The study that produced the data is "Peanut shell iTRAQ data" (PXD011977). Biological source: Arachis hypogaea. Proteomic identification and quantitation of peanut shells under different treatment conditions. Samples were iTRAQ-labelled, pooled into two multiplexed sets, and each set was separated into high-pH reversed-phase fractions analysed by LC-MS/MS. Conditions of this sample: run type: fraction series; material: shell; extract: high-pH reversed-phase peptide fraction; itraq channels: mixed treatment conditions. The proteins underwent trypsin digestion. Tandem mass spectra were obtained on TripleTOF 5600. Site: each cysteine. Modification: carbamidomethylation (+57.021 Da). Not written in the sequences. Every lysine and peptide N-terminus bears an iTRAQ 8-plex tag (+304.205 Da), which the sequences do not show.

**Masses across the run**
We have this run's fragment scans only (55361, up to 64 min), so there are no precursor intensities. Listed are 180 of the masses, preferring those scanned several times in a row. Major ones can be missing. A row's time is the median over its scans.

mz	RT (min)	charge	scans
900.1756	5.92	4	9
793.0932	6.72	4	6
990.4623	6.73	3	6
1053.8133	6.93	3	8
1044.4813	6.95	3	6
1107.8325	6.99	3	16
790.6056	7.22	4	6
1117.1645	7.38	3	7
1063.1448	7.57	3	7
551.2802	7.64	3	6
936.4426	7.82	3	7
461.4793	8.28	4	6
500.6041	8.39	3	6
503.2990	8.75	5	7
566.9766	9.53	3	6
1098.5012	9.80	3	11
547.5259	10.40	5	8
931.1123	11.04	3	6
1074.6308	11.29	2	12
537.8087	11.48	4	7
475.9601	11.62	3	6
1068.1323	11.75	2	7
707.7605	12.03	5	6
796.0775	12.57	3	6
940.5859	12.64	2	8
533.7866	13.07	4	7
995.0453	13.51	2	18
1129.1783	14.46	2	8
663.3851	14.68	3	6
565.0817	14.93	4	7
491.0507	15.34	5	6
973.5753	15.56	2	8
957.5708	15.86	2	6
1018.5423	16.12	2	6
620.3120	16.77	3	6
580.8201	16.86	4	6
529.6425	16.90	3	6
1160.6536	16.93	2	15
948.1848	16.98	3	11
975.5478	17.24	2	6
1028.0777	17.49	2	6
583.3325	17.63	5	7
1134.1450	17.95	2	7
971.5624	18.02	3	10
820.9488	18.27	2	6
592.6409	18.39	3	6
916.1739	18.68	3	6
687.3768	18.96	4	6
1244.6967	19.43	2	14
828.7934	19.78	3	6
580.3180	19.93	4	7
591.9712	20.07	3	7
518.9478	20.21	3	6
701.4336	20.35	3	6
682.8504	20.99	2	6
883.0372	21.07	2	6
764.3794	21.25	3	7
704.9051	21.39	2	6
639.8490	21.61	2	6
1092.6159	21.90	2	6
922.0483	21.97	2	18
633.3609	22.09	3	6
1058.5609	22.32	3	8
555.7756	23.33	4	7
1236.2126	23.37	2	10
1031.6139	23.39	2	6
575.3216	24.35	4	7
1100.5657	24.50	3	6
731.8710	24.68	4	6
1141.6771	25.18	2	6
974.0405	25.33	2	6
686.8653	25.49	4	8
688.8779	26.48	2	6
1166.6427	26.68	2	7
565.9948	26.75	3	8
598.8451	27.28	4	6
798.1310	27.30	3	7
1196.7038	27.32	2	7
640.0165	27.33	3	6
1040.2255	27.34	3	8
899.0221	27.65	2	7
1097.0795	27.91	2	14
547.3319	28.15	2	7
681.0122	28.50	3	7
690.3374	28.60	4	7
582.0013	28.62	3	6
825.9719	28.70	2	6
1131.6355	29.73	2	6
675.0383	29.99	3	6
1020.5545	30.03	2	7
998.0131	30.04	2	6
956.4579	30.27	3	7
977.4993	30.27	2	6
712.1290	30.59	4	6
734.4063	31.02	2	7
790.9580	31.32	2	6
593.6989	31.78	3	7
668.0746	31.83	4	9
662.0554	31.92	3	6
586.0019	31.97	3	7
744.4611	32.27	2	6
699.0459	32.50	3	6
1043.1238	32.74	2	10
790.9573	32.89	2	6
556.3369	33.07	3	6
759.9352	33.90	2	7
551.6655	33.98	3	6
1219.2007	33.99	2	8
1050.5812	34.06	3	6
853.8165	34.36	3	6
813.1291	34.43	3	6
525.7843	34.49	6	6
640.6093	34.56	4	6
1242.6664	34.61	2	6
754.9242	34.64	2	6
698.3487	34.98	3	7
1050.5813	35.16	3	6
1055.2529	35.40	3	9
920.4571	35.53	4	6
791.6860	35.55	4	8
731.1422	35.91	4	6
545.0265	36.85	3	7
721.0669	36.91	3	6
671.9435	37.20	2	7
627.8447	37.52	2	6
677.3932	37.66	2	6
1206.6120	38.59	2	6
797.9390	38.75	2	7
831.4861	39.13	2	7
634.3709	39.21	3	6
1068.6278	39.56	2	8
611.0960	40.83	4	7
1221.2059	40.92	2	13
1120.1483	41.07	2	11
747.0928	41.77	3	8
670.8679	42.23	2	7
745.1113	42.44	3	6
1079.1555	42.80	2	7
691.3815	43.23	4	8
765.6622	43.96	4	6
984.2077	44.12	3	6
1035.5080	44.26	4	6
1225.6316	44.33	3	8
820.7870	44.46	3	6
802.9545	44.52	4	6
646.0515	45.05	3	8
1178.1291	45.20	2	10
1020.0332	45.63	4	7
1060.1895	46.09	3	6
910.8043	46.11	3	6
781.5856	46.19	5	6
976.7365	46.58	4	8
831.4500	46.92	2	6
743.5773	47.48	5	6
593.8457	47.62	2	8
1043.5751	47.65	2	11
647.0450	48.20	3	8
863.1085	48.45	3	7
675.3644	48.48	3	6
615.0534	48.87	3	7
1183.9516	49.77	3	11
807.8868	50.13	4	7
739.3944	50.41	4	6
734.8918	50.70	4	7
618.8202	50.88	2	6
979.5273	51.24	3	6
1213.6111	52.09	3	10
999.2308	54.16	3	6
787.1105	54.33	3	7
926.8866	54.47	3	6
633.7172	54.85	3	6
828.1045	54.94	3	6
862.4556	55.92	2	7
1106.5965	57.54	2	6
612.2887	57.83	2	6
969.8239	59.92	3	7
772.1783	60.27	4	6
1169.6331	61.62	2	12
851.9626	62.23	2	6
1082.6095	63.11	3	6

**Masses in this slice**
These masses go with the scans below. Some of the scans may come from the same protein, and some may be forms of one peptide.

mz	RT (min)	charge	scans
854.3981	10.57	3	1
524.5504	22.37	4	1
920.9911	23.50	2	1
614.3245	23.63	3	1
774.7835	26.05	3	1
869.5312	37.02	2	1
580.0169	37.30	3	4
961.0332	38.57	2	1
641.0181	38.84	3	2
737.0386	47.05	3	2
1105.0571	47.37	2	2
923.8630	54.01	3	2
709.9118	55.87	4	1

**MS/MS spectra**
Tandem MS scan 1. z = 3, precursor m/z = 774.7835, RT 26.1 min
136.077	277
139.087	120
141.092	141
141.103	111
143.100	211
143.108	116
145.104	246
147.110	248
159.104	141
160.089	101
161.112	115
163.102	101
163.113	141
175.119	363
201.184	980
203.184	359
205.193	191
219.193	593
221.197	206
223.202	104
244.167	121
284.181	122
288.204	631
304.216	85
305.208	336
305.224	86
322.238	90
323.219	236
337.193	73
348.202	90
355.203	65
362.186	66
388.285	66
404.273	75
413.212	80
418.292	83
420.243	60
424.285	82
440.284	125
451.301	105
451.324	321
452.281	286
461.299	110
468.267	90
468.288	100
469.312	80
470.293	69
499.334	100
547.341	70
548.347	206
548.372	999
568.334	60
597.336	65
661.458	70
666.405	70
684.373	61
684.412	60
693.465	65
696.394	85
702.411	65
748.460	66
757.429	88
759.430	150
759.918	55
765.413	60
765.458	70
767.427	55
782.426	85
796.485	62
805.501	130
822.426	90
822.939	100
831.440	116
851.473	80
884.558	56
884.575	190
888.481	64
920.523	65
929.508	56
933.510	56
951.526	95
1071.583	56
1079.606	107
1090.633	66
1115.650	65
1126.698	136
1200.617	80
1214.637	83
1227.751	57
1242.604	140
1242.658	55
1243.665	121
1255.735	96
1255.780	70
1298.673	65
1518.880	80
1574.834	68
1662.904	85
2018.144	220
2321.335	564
Best hit: FKIEEFDGSLPK - 0.99
Peak assignments: 424.285 is a1; 451.324 is y1; 452.281 is b1; 499.334 is b3^2; 548.372 is y2; 661.458 is y3; 759.430 is b7^2; 805.501 is y5; 822.939 is b9-NH3^2; 831.440 is b9^2; 884.575 is b2; 920.523 is y6; 1126.698 is b4; 1227.751 is a5; 1255.735 is b5; 1574.834 is b8

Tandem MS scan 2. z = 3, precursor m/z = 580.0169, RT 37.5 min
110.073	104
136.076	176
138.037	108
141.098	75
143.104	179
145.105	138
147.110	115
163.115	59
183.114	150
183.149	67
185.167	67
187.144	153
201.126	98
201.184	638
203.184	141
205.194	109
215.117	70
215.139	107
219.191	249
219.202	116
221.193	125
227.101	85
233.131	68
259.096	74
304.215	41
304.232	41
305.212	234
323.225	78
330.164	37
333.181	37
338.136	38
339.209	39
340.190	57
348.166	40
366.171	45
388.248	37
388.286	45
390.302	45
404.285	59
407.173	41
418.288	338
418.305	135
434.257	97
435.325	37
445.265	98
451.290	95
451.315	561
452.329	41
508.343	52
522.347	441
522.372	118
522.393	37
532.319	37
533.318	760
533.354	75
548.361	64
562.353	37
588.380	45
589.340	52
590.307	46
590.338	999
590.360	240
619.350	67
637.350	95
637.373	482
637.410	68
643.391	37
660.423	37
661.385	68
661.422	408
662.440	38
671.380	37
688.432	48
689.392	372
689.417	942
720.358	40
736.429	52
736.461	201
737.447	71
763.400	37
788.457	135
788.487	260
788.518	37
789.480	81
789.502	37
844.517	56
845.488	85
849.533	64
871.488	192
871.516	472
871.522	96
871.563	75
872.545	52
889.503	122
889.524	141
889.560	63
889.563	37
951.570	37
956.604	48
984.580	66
Best hit: LDGVVTLVDAK - 0.99
Peak assignments: 305.212 is tag ion; 390.302 is a1; 418.288 is b1; 451.315 is y1; 522.347 is y2; 533.318 is b2; 562.353 is a3; 590.338 is b3; 637.373 is y3; 689.417 is b4; 736.461 is y4; 788.487 is b5; 849.533 is y5; 871.516 is b6-H2O; 889.524 is b6; 984.580 is b7-H2O

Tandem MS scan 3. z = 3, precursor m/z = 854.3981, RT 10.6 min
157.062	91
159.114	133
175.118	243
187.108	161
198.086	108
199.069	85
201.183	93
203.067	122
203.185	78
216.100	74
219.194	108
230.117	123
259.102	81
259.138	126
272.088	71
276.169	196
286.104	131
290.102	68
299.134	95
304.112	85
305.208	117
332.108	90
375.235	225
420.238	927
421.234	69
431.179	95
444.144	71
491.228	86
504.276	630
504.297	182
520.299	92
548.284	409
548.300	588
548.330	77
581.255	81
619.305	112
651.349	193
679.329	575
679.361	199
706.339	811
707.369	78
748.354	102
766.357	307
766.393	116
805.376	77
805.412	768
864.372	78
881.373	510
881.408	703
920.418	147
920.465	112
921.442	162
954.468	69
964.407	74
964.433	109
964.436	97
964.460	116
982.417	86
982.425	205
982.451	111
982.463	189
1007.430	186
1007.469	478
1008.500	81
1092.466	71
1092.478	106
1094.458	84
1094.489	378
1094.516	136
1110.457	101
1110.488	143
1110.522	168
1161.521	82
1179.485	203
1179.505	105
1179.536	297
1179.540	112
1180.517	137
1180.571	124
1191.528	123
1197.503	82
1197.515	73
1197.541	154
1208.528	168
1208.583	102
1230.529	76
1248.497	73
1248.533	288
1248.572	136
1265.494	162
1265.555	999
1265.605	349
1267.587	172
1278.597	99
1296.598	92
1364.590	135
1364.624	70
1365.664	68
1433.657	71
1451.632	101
Best hit: DQMSDTQSVGNSSDVSDEVTR - 0.99
Peak assignments: 159.114 is int. SV-CO; 175.118 is y1; 187.108 is int. SV; 203.067 is int. SD; 259.102 is int. GNS; 259.138 is y2-NH3; 276.169 is y2; 286.104 is int. SDT-H2O; 304.112 is int. SDT; 332.108 is int. SDE; 375.235 is y3; 420.238 is b1; 431.179 is int. VSDE; 504.276 is y4; 520.299 is a2; 548.300 is b2; 619.305 is y5; 651.349 is a3; 679.329 is b3; 706.339 is y6; 748.354 is b4-H2O; 766.357 is b4; 805.412 is y7; 864.372 is b5-NH3; 881.408 is b5; 920.418 is y8; 964.436 is b6-H2O; 982.451 is b6; 1007.430 is y19^2; 1007.469 is y9; 1092.478 is b7-H2O; 1094.489 is y10; 1110.488 is b7; 1179.536 is b8-H2O; 1180.517 is b8-NH3; 1191.528 is y11-NH3; 1197.541 is b8; 1208.528 is y11; 1248.533 is y12-NH3; 1265.555 is y12; 1278.597 is b9-H2O; 1296.598 is b9; 1364.624 is y13; 1433.657 is y14-H2O

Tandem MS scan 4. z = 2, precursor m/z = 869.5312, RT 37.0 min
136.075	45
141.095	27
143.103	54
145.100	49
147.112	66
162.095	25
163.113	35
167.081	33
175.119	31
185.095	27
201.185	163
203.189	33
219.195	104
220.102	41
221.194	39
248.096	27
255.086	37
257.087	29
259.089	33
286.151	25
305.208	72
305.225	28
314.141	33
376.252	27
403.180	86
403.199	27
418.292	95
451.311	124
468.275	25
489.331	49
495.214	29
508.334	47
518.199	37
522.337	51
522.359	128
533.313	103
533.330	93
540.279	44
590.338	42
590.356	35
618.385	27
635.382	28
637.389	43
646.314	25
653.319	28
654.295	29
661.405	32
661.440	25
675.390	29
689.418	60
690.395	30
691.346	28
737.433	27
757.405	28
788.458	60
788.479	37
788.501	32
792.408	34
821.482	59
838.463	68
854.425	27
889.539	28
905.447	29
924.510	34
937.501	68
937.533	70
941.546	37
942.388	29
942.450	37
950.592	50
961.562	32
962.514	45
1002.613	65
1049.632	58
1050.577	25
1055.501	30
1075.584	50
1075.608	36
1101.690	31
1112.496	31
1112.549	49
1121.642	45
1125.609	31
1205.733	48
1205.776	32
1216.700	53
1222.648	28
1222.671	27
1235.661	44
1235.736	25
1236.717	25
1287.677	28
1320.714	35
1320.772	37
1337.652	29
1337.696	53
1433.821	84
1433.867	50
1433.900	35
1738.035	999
The same neutral mass as scan 2, at another charge and at about the same time. Recurring here: scan 2's b1, b2, b3, b4, b5, b6, y1 and y2.
Best hit: LDGVVTLVDAK - 0.99
Peak assignments: 418.292 is b1; 451.311 is y1; 522.359 is y2; 533.330 is b2; 590.338 is b3; 637.389 is y3; 689.418 is b4; 788.479 is b5; 889.539 is b6; 950.592 is y6; 1002.613 is b7; 1049.632 is y7; 1101.690 is b8; 1205.733 is y9; 1216.700 is b9; 1320.772 is y10

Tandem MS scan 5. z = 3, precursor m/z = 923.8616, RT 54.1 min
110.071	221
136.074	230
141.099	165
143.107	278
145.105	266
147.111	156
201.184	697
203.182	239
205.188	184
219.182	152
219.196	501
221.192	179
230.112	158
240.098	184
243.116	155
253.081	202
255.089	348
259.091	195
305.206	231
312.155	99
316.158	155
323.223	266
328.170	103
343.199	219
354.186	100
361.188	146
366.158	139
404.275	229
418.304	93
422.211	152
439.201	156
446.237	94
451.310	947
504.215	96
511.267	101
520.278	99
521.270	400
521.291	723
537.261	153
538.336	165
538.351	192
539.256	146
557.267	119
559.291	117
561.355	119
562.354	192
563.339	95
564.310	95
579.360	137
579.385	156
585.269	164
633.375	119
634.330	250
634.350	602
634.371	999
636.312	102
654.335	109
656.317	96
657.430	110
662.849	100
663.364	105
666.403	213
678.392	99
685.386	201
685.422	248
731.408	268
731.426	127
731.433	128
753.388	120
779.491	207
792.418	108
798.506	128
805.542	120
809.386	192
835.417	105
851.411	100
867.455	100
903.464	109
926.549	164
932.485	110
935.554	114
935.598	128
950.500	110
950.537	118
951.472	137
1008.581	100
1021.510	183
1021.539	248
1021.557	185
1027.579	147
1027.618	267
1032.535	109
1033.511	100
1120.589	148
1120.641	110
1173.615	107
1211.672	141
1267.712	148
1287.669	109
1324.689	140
Best hit: VESGSSVAVFGLGAVGLGVISGAK - 0.90
Peak assignments: 404.275 is b1; 451.310 is y1; 562.354 is y3-NH3; 579.385 is y3; 666.403 is y4; 779.491 is y5; 932.485 is b7-H2O; 935.598 is y7; 950.500 is b7; 1021.539 is b8; 1120.589 is b9; 1324.689 is b11

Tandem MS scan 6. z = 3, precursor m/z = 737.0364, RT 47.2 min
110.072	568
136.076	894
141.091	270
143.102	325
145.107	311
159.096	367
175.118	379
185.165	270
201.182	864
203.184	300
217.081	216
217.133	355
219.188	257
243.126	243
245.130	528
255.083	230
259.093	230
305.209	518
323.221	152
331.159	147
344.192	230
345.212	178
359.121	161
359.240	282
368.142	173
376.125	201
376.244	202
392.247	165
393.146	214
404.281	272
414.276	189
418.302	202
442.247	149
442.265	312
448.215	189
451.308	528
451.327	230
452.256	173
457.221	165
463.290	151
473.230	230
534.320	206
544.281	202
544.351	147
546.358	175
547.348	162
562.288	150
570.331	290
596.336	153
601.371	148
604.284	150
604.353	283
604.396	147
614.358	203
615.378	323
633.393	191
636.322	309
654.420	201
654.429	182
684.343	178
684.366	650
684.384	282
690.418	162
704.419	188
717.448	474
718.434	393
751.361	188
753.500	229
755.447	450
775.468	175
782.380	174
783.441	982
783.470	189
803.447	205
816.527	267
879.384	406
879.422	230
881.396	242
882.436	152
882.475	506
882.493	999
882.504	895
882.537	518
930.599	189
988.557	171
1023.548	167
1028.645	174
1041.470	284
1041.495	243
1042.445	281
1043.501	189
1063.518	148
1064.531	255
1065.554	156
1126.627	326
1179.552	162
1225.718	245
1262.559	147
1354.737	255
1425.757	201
Best hit: HQNVVPFVEAMYNDEL - 0.99
Peak assignments: 110.072 is Imm-H; 136.076 is Imm-Y; 305.209 is tag ion; 359.121 is int. NDE; 414.276 is a1; 442.265 is b1; 570.331 is b2; 604.353 is b8-H2O^2; 684.366 is b3; 755.447 is a4; 783.441 is b4; 882.504 is b5; 1126.627 is b7; 1225.718 is b8; 1354.737 is b9; 1425.757 is b10

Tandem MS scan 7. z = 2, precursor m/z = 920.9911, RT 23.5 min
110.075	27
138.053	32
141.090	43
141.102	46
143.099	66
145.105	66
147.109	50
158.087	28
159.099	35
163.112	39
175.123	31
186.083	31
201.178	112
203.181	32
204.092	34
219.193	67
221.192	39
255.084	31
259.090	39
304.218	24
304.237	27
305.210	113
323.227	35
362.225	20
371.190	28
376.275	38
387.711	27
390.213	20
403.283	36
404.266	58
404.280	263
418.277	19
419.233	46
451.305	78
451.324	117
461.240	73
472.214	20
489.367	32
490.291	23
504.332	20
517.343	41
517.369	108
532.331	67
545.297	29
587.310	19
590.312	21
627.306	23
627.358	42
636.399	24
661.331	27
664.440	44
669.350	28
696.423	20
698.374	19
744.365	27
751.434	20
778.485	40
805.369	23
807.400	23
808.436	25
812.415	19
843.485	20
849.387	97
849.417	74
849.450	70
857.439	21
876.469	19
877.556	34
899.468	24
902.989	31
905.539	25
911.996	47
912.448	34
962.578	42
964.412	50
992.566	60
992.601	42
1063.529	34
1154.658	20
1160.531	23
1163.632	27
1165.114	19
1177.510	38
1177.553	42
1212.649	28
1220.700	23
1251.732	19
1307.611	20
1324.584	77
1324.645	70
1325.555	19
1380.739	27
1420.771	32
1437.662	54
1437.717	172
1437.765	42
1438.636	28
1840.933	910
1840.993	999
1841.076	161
Best hit: VLFNVDSTAEATNR - 0.99
Peak assignments: 175.123 is y1; 390.213 is y3; 404.280 is b1; 489.367 is a2; 517.369 is b2; 661.331 is y6; 664.440 is b3; 744.365 is y7-H2O; 778.485 is b4; 849.417 is y8; 877.556 is b5; 911.996 is precursor-H2O^2; 992.566 is b6; 1063.529 is y10; 1160.531 is y11-NH3; 1163.632 is b8-NH3; 1177.553 is y11; 1307.611 is y12-NH3; 1324.645 is y12; 1380.739 is b10; 1437.717 is y13; 1840.993 is precursor

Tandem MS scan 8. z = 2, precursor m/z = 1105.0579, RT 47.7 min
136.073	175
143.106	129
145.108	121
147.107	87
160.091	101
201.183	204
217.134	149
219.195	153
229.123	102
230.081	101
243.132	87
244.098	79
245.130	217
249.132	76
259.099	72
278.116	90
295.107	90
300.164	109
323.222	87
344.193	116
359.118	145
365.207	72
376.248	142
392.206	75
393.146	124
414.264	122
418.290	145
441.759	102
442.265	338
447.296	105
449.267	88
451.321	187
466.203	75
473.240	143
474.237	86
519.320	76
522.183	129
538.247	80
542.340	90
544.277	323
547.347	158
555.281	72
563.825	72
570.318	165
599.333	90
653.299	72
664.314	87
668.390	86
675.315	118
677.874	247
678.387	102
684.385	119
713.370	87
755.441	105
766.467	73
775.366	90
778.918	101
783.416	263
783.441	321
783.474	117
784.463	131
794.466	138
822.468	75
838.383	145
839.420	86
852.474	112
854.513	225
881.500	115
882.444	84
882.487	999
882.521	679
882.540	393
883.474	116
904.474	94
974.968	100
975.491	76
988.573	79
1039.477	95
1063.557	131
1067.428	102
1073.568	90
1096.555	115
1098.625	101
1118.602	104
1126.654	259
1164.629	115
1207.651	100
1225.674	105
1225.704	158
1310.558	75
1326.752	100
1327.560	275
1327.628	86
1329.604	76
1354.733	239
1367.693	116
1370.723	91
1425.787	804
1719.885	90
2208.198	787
The same neutral mass as scan 6, at another charge. Recurring here: scan 6's b1, b4, b5, b8, b9 and b10.
Best hit: HQNVVPFVEAMYNDEL - 0.99
Peak assignments: 136.073 is Imm-Y; 243.132 is y2-H2O; 359.118 is int. NDE; 442.265 is b1; 473.240 is int. PFVE; 522.183 is int. YNDE; 542.340 is a2; 544.277 is int. PFVEA; 675.315 is int. PFVEAM; 677.874 is b9^2; 684.385 is b3; 778.918 is b11^2; 783.441 is b4; 854.513 is a5; 882.521 is b5; 974.968 is b14^2; 1096.555 is precursor-NH3^2; 1225.704 is b8; 1310.558 is y11-NH3; 1326.752 is a9; 1354.733 is b9; 1425.787 is b10; 1719.885 is b12

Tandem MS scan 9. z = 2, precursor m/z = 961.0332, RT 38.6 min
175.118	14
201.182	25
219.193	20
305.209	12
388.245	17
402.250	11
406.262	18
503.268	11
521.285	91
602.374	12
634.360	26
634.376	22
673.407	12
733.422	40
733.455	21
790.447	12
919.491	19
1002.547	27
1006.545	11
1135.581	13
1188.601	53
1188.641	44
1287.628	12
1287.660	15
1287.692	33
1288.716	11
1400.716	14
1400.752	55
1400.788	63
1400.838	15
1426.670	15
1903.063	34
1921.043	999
Best hit: TDLVGESEIASLVQR - 0.99
Peak assignments: 175.118 is y1; 402.250 is y3; 406.262 is b1; 503.268 is b2-H2O; 521.285 is b2; 634.376 is b3; 673.407 is y6; 790.447 is b5; 919.491 is b6; 1002.547 is y9; 1006.545 is b7; 1135.581 is b8; 1188.641 is y11; 1287.692 is y12; 1400.788 is y13

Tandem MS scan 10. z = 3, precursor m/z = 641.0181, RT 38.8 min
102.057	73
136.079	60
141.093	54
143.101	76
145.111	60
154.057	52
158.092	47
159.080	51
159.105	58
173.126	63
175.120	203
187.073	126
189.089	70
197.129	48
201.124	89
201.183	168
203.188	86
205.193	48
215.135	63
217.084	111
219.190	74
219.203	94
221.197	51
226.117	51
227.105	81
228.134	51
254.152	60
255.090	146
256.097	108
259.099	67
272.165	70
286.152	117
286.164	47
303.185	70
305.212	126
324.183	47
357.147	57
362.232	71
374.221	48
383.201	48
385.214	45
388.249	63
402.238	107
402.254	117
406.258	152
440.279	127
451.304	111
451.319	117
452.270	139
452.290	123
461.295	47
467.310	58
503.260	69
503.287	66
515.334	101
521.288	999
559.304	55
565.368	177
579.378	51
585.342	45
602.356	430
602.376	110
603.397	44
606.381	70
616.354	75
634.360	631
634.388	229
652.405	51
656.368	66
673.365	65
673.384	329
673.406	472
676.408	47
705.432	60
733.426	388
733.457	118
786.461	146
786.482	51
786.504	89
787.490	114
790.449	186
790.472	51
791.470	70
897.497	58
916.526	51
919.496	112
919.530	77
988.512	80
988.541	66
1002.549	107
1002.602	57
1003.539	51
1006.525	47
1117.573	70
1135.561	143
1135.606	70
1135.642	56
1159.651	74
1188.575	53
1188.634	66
Same neutral mass as scan 9, at another charge and at about the same time. The peaks in common include scan 9's b2, b6, b7, b8, y1, y6, y9 and y11.
Best hit: TDLVGESEIASLVQR - 0.99
Peak assignments: 158.092 is y1-NH3; 173.126 is int. SL-CO; 175.120 is y1; 201.124 is int. SL; 228.134 is int. VQ; 286.152 is y2-NH3; 305.212 is tag ion; 385.214 is y3-NH3; 402.238 is y3; 406.258 is b1; 515.334 is y4; 521.288 is b2; 585.342 is y5-NH3; 602.356 is y5; 606.381 is a3; 616.354 is b3-H2O; 634.360 is b3; 656.368 is y6-NH3; 673.406 is y6; 733.426 is b4; 786.482 is y7; 790.472 is b5; 897.497 is y8-H2O; 919.496 is b6; 988.512 is b7-H2O; 1002.549 is y9; 1006.525 is b7; 1117.573 is b8-H2O; 1135.561 is b8; 1188.634 is y11

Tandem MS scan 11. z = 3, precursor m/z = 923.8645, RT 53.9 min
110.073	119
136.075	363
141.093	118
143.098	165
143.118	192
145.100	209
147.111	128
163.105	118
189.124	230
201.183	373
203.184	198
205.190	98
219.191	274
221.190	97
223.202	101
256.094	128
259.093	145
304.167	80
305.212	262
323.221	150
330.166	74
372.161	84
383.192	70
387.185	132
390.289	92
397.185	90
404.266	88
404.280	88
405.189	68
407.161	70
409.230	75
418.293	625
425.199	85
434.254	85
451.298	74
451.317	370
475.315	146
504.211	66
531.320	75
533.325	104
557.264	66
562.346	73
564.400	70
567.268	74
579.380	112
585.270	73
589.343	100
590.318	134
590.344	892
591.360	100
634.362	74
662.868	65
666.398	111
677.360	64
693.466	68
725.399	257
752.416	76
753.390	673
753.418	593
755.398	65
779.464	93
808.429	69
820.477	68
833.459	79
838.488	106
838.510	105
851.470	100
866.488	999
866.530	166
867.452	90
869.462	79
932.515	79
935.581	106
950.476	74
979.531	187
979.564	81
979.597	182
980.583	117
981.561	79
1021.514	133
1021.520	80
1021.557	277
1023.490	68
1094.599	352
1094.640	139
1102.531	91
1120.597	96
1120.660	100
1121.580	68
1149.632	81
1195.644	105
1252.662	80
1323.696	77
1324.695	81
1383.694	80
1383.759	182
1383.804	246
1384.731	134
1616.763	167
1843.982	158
The same precursor as scan 5 and at about the same time. Recurring here: scan 5's b1, b8, b9, b11, y1, y3, y4 and y7.
Best hit: VESGSSVAVFGLGAVGLGVISGAK - 0.90
Peak assignments: 305.212 is tag ion; 404.280 is b1; 451.317 is y1; 533.325 is b2; 562.346 is y3-NH3; 579.380 is y3; 666.398 is y4; 866.530 is y16-NH3^2; 932.515 is b7-H2O; 935.581 is y7; 1021.557 is b8; 1120.597 is b9; 1324.695 is b11

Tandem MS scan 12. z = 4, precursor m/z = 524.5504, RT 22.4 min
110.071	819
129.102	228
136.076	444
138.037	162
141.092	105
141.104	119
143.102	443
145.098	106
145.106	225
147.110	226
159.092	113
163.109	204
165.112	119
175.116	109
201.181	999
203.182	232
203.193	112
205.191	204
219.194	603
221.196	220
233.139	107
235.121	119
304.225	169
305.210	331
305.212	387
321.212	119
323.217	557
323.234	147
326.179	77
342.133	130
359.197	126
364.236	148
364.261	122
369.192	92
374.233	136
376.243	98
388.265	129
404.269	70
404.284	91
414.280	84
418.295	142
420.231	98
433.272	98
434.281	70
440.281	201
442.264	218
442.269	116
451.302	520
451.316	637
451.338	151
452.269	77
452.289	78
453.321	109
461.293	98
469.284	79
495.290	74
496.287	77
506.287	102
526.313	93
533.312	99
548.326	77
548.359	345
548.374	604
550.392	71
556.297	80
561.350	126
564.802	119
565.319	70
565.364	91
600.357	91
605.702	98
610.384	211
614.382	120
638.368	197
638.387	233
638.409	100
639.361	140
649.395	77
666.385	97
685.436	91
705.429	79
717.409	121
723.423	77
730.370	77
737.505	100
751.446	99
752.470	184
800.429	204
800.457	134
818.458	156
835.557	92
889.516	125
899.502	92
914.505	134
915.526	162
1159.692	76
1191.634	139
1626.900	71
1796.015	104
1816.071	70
Best hit: HFQTVAGTLLGTNK - 0.90
Peak assignments: 110.071 is Imm-H; 305.212 is tag ion; 359.197 is b3^2; 414.280 is a1; 442.269 is b1; 451.316 is y1; 548.326 is y2-NH3; 561.350 is a2; 564.802 is b8-H2O^2; 565.364 is y2; 649.395 is y3-NH3; 705.429 is y4-H2O; 717.409 is b3; 723.423 is y4; 800.429 is b4-H2O; 818.458 is b4; 899.502 is b5-H2O; 1626.900 is b13-H2O

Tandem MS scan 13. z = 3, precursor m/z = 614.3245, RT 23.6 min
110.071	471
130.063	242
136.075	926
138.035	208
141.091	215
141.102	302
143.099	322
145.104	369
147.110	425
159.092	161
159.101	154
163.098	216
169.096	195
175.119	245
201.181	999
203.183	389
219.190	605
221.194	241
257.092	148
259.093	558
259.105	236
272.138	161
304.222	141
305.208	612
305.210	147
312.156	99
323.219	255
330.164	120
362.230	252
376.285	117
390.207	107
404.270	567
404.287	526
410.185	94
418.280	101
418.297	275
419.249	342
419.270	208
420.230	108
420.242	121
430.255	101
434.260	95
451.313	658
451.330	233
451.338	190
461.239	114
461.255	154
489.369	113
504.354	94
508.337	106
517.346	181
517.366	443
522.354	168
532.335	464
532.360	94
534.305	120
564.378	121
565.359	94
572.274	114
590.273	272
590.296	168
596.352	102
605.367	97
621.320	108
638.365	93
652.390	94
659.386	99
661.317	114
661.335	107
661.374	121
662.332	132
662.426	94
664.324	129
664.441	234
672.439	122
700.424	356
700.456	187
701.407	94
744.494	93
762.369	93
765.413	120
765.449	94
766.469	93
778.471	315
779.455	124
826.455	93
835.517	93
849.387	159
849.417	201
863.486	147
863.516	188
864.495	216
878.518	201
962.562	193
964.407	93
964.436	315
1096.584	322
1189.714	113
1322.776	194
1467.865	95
The same neutral mass as scan 7, in a different charge state and at about the same time. Shared peaks include that scan's b1, b2, b3, b4, y1, y3, y6 and y8.
Best hit: VLFNVDSTAEATNR - 0.99
Peak assignments: 175.119 is y1; 272.138 is y2-NH3; 376.285 is a1; 390.207 is y3; 404.287 is b1; 461.239 is y4; 489.369 is a2; 517.366 is b2; 572.274 is y5-H2O; 590.296 is y5; 661.335 is y6; 664.441 is b3; 762.369 is y7; 778.471 is b4; 849.417 is y8; 964.436 is y9

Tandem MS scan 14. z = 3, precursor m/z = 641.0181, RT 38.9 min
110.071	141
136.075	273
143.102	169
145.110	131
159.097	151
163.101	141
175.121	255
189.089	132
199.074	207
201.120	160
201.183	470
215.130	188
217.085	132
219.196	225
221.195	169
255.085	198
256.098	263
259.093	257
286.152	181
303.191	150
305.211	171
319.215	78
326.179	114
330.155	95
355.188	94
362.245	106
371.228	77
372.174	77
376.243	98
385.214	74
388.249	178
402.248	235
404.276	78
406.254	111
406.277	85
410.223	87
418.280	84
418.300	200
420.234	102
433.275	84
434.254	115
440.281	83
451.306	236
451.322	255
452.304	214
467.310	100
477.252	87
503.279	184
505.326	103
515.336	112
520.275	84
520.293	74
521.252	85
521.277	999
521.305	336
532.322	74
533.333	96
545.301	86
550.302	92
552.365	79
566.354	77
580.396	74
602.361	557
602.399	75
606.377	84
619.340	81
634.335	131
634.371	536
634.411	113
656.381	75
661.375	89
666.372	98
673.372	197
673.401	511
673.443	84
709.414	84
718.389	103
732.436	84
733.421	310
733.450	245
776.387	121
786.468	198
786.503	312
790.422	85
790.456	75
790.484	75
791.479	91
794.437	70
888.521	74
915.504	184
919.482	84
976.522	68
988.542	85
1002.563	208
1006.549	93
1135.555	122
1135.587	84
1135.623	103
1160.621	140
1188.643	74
Same precursor as scan 10 and at about the same time. Shared peaks include scan 10's y1, y3, y4, y5, y6, y7, y9 and y11.
Best hit: TDLVGESEIASLVQR - 0.99
Peak assignments: 175.121 is y1; 286.152 is y2-NH3; 371.228 is int. ASLV; 385.214 is y3-NH3; 402.248 is y3; 406.254 is b1; 503.279 is b2-H2O; 515.336 is y4; 602.361 is y5; 606.377 is a3; 634.371 is b3; 656.381 is y6-NH3; 673.401 is y6; 733.450 is b4; 786.468 is y7; 790.456 is b5; 988.542 is b7-H2O; 1002.563 is y9; 1006.549 is b7; 1135.587 is b8; 1188.643 is y11

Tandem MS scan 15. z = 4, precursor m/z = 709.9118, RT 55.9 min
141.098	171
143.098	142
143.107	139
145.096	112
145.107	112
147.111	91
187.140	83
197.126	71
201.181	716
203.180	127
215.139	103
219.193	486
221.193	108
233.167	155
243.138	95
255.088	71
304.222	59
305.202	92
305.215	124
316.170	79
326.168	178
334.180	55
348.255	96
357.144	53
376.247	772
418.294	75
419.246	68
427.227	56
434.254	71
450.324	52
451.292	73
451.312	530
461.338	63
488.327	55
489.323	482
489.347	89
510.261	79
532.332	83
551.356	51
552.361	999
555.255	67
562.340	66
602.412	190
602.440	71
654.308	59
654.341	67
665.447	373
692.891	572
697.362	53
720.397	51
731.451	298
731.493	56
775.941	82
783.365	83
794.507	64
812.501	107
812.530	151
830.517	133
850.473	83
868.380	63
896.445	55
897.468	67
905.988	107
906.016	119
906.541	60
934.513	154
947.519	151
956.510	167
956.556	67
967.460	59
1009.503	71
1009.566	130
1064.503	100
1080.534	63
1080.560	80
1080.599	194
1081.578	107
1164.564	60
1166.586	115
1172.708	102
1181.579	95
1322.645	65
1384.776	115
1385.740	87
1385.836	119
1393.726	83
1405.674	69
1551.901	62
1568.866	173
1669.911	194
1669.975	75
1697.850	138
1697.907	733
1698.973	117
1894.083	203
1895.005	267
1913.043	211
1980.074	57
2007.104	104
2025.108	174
Best hit: AILEVWRPDPSELTLFLTK - 0.99
Peak assignments: 348.255 is a1; 376.247 is b1; 451.312 is y1; 461.338 is a2; 489.323 is b2; 552.361 is y2; 602.412 is b3; 665.447 is y3; 692.891 is b9^2; 731.451 is b4; 775.941 is b11-H2O^2; 794.507 is y4-H2O; 812.530 is y4; 830.517 is b5; 897.468 is b13-NH3^2; 906.016 is b13^2; 947.519 is b14-H2O^2; 956.510 is b14^2; 1172.708 is b7; 1384.776 is b9; 1568.866 is b11; 1669.911 is a12; 1697.907 is b12; 1895.005 is b14-NH3; 2007.104 is y14; 2025.108 is b15

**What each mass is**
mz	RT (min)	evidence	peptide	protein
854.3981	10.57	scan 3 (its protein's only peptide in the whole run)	DQMSDTQSVGNSSDVSDEVTR	Peroxisomal membrane protein PEX14 (A0A445AUI3) (rests on one peptide)
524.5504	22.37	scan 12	HFQTVAGTLLGTNK	Peptidase M20 dimerisation domain-containing protein (A0A445BPL8)
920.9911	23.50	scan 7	VLFNVDSTAEATNR	Protein TPLATE (A0A444YSY4)
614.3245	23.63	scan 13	VLFNVDSTAEATNR	Protein TPLATE (A0A444YSY4)
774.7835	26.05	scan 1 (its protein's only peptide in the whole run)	FKIEEFDGSLPK	Serine carboxypeptidase-like (A0A445EBI8) (rests on one peptide)
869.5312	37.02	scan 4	LDGVVTLVDAK	COBW domain-containing protein (A0A6B9VBU7)
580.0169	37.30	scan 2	LDGVVTLVDAK	COBW domain-containing protein (A0A6B9VBU7)
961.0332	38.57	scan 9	TDLVGESEIASLVQR	COBW domain-containing protein (A0A6B9VBU7)
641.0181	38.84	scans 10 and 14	TDLVGESEIASLVQR	COBW domain-containing protein (A0A6B9VBU7)
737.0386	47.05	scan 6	HQNVVPFVEAMYNDEL	Peptidase M20 dimerisation domain-containing protein (A0A445BPL8)
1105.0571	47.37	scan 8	HQNVVPFVEAMYNDEL	Peptidase M20 dimerisation domain-containing protein (A0A445BPL8)
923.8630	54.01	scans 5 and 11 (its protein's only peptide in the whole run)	VESGSSVAVFGLGAVGLGVISGAK	Enoyl reductase (ER) domain-containing protein (A0A445A7D5) (rests on one peptide)
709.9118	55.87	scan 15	AILEVWRPDPSELTLFLTK	Protein TPLATE (A0A444YSY4)

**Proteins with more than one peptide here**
- Scans 2, 4, 9, 10 and 14: 2 peptides of COBW domain-containing protein (DS421_19g669360, A0A6B9VBU7). These scans cover residues 223-233 and 266-280 of its 465 residues.
- Scans 6, 8 and 12: 2 peptides of Peptidase M20 dimerisation domain-containing protein (Ahy_A09g046334, A0A445BPL8). These scans cover residues 345-358 and 428-443 of its 443 residues.
- Scans 7, 13 and 15: 2 peptides of Protein TPLATE (Ahy_B06g084846, A0A444YSY4). These scans cover residues 622-635 and 738-756 of its 1159 residues.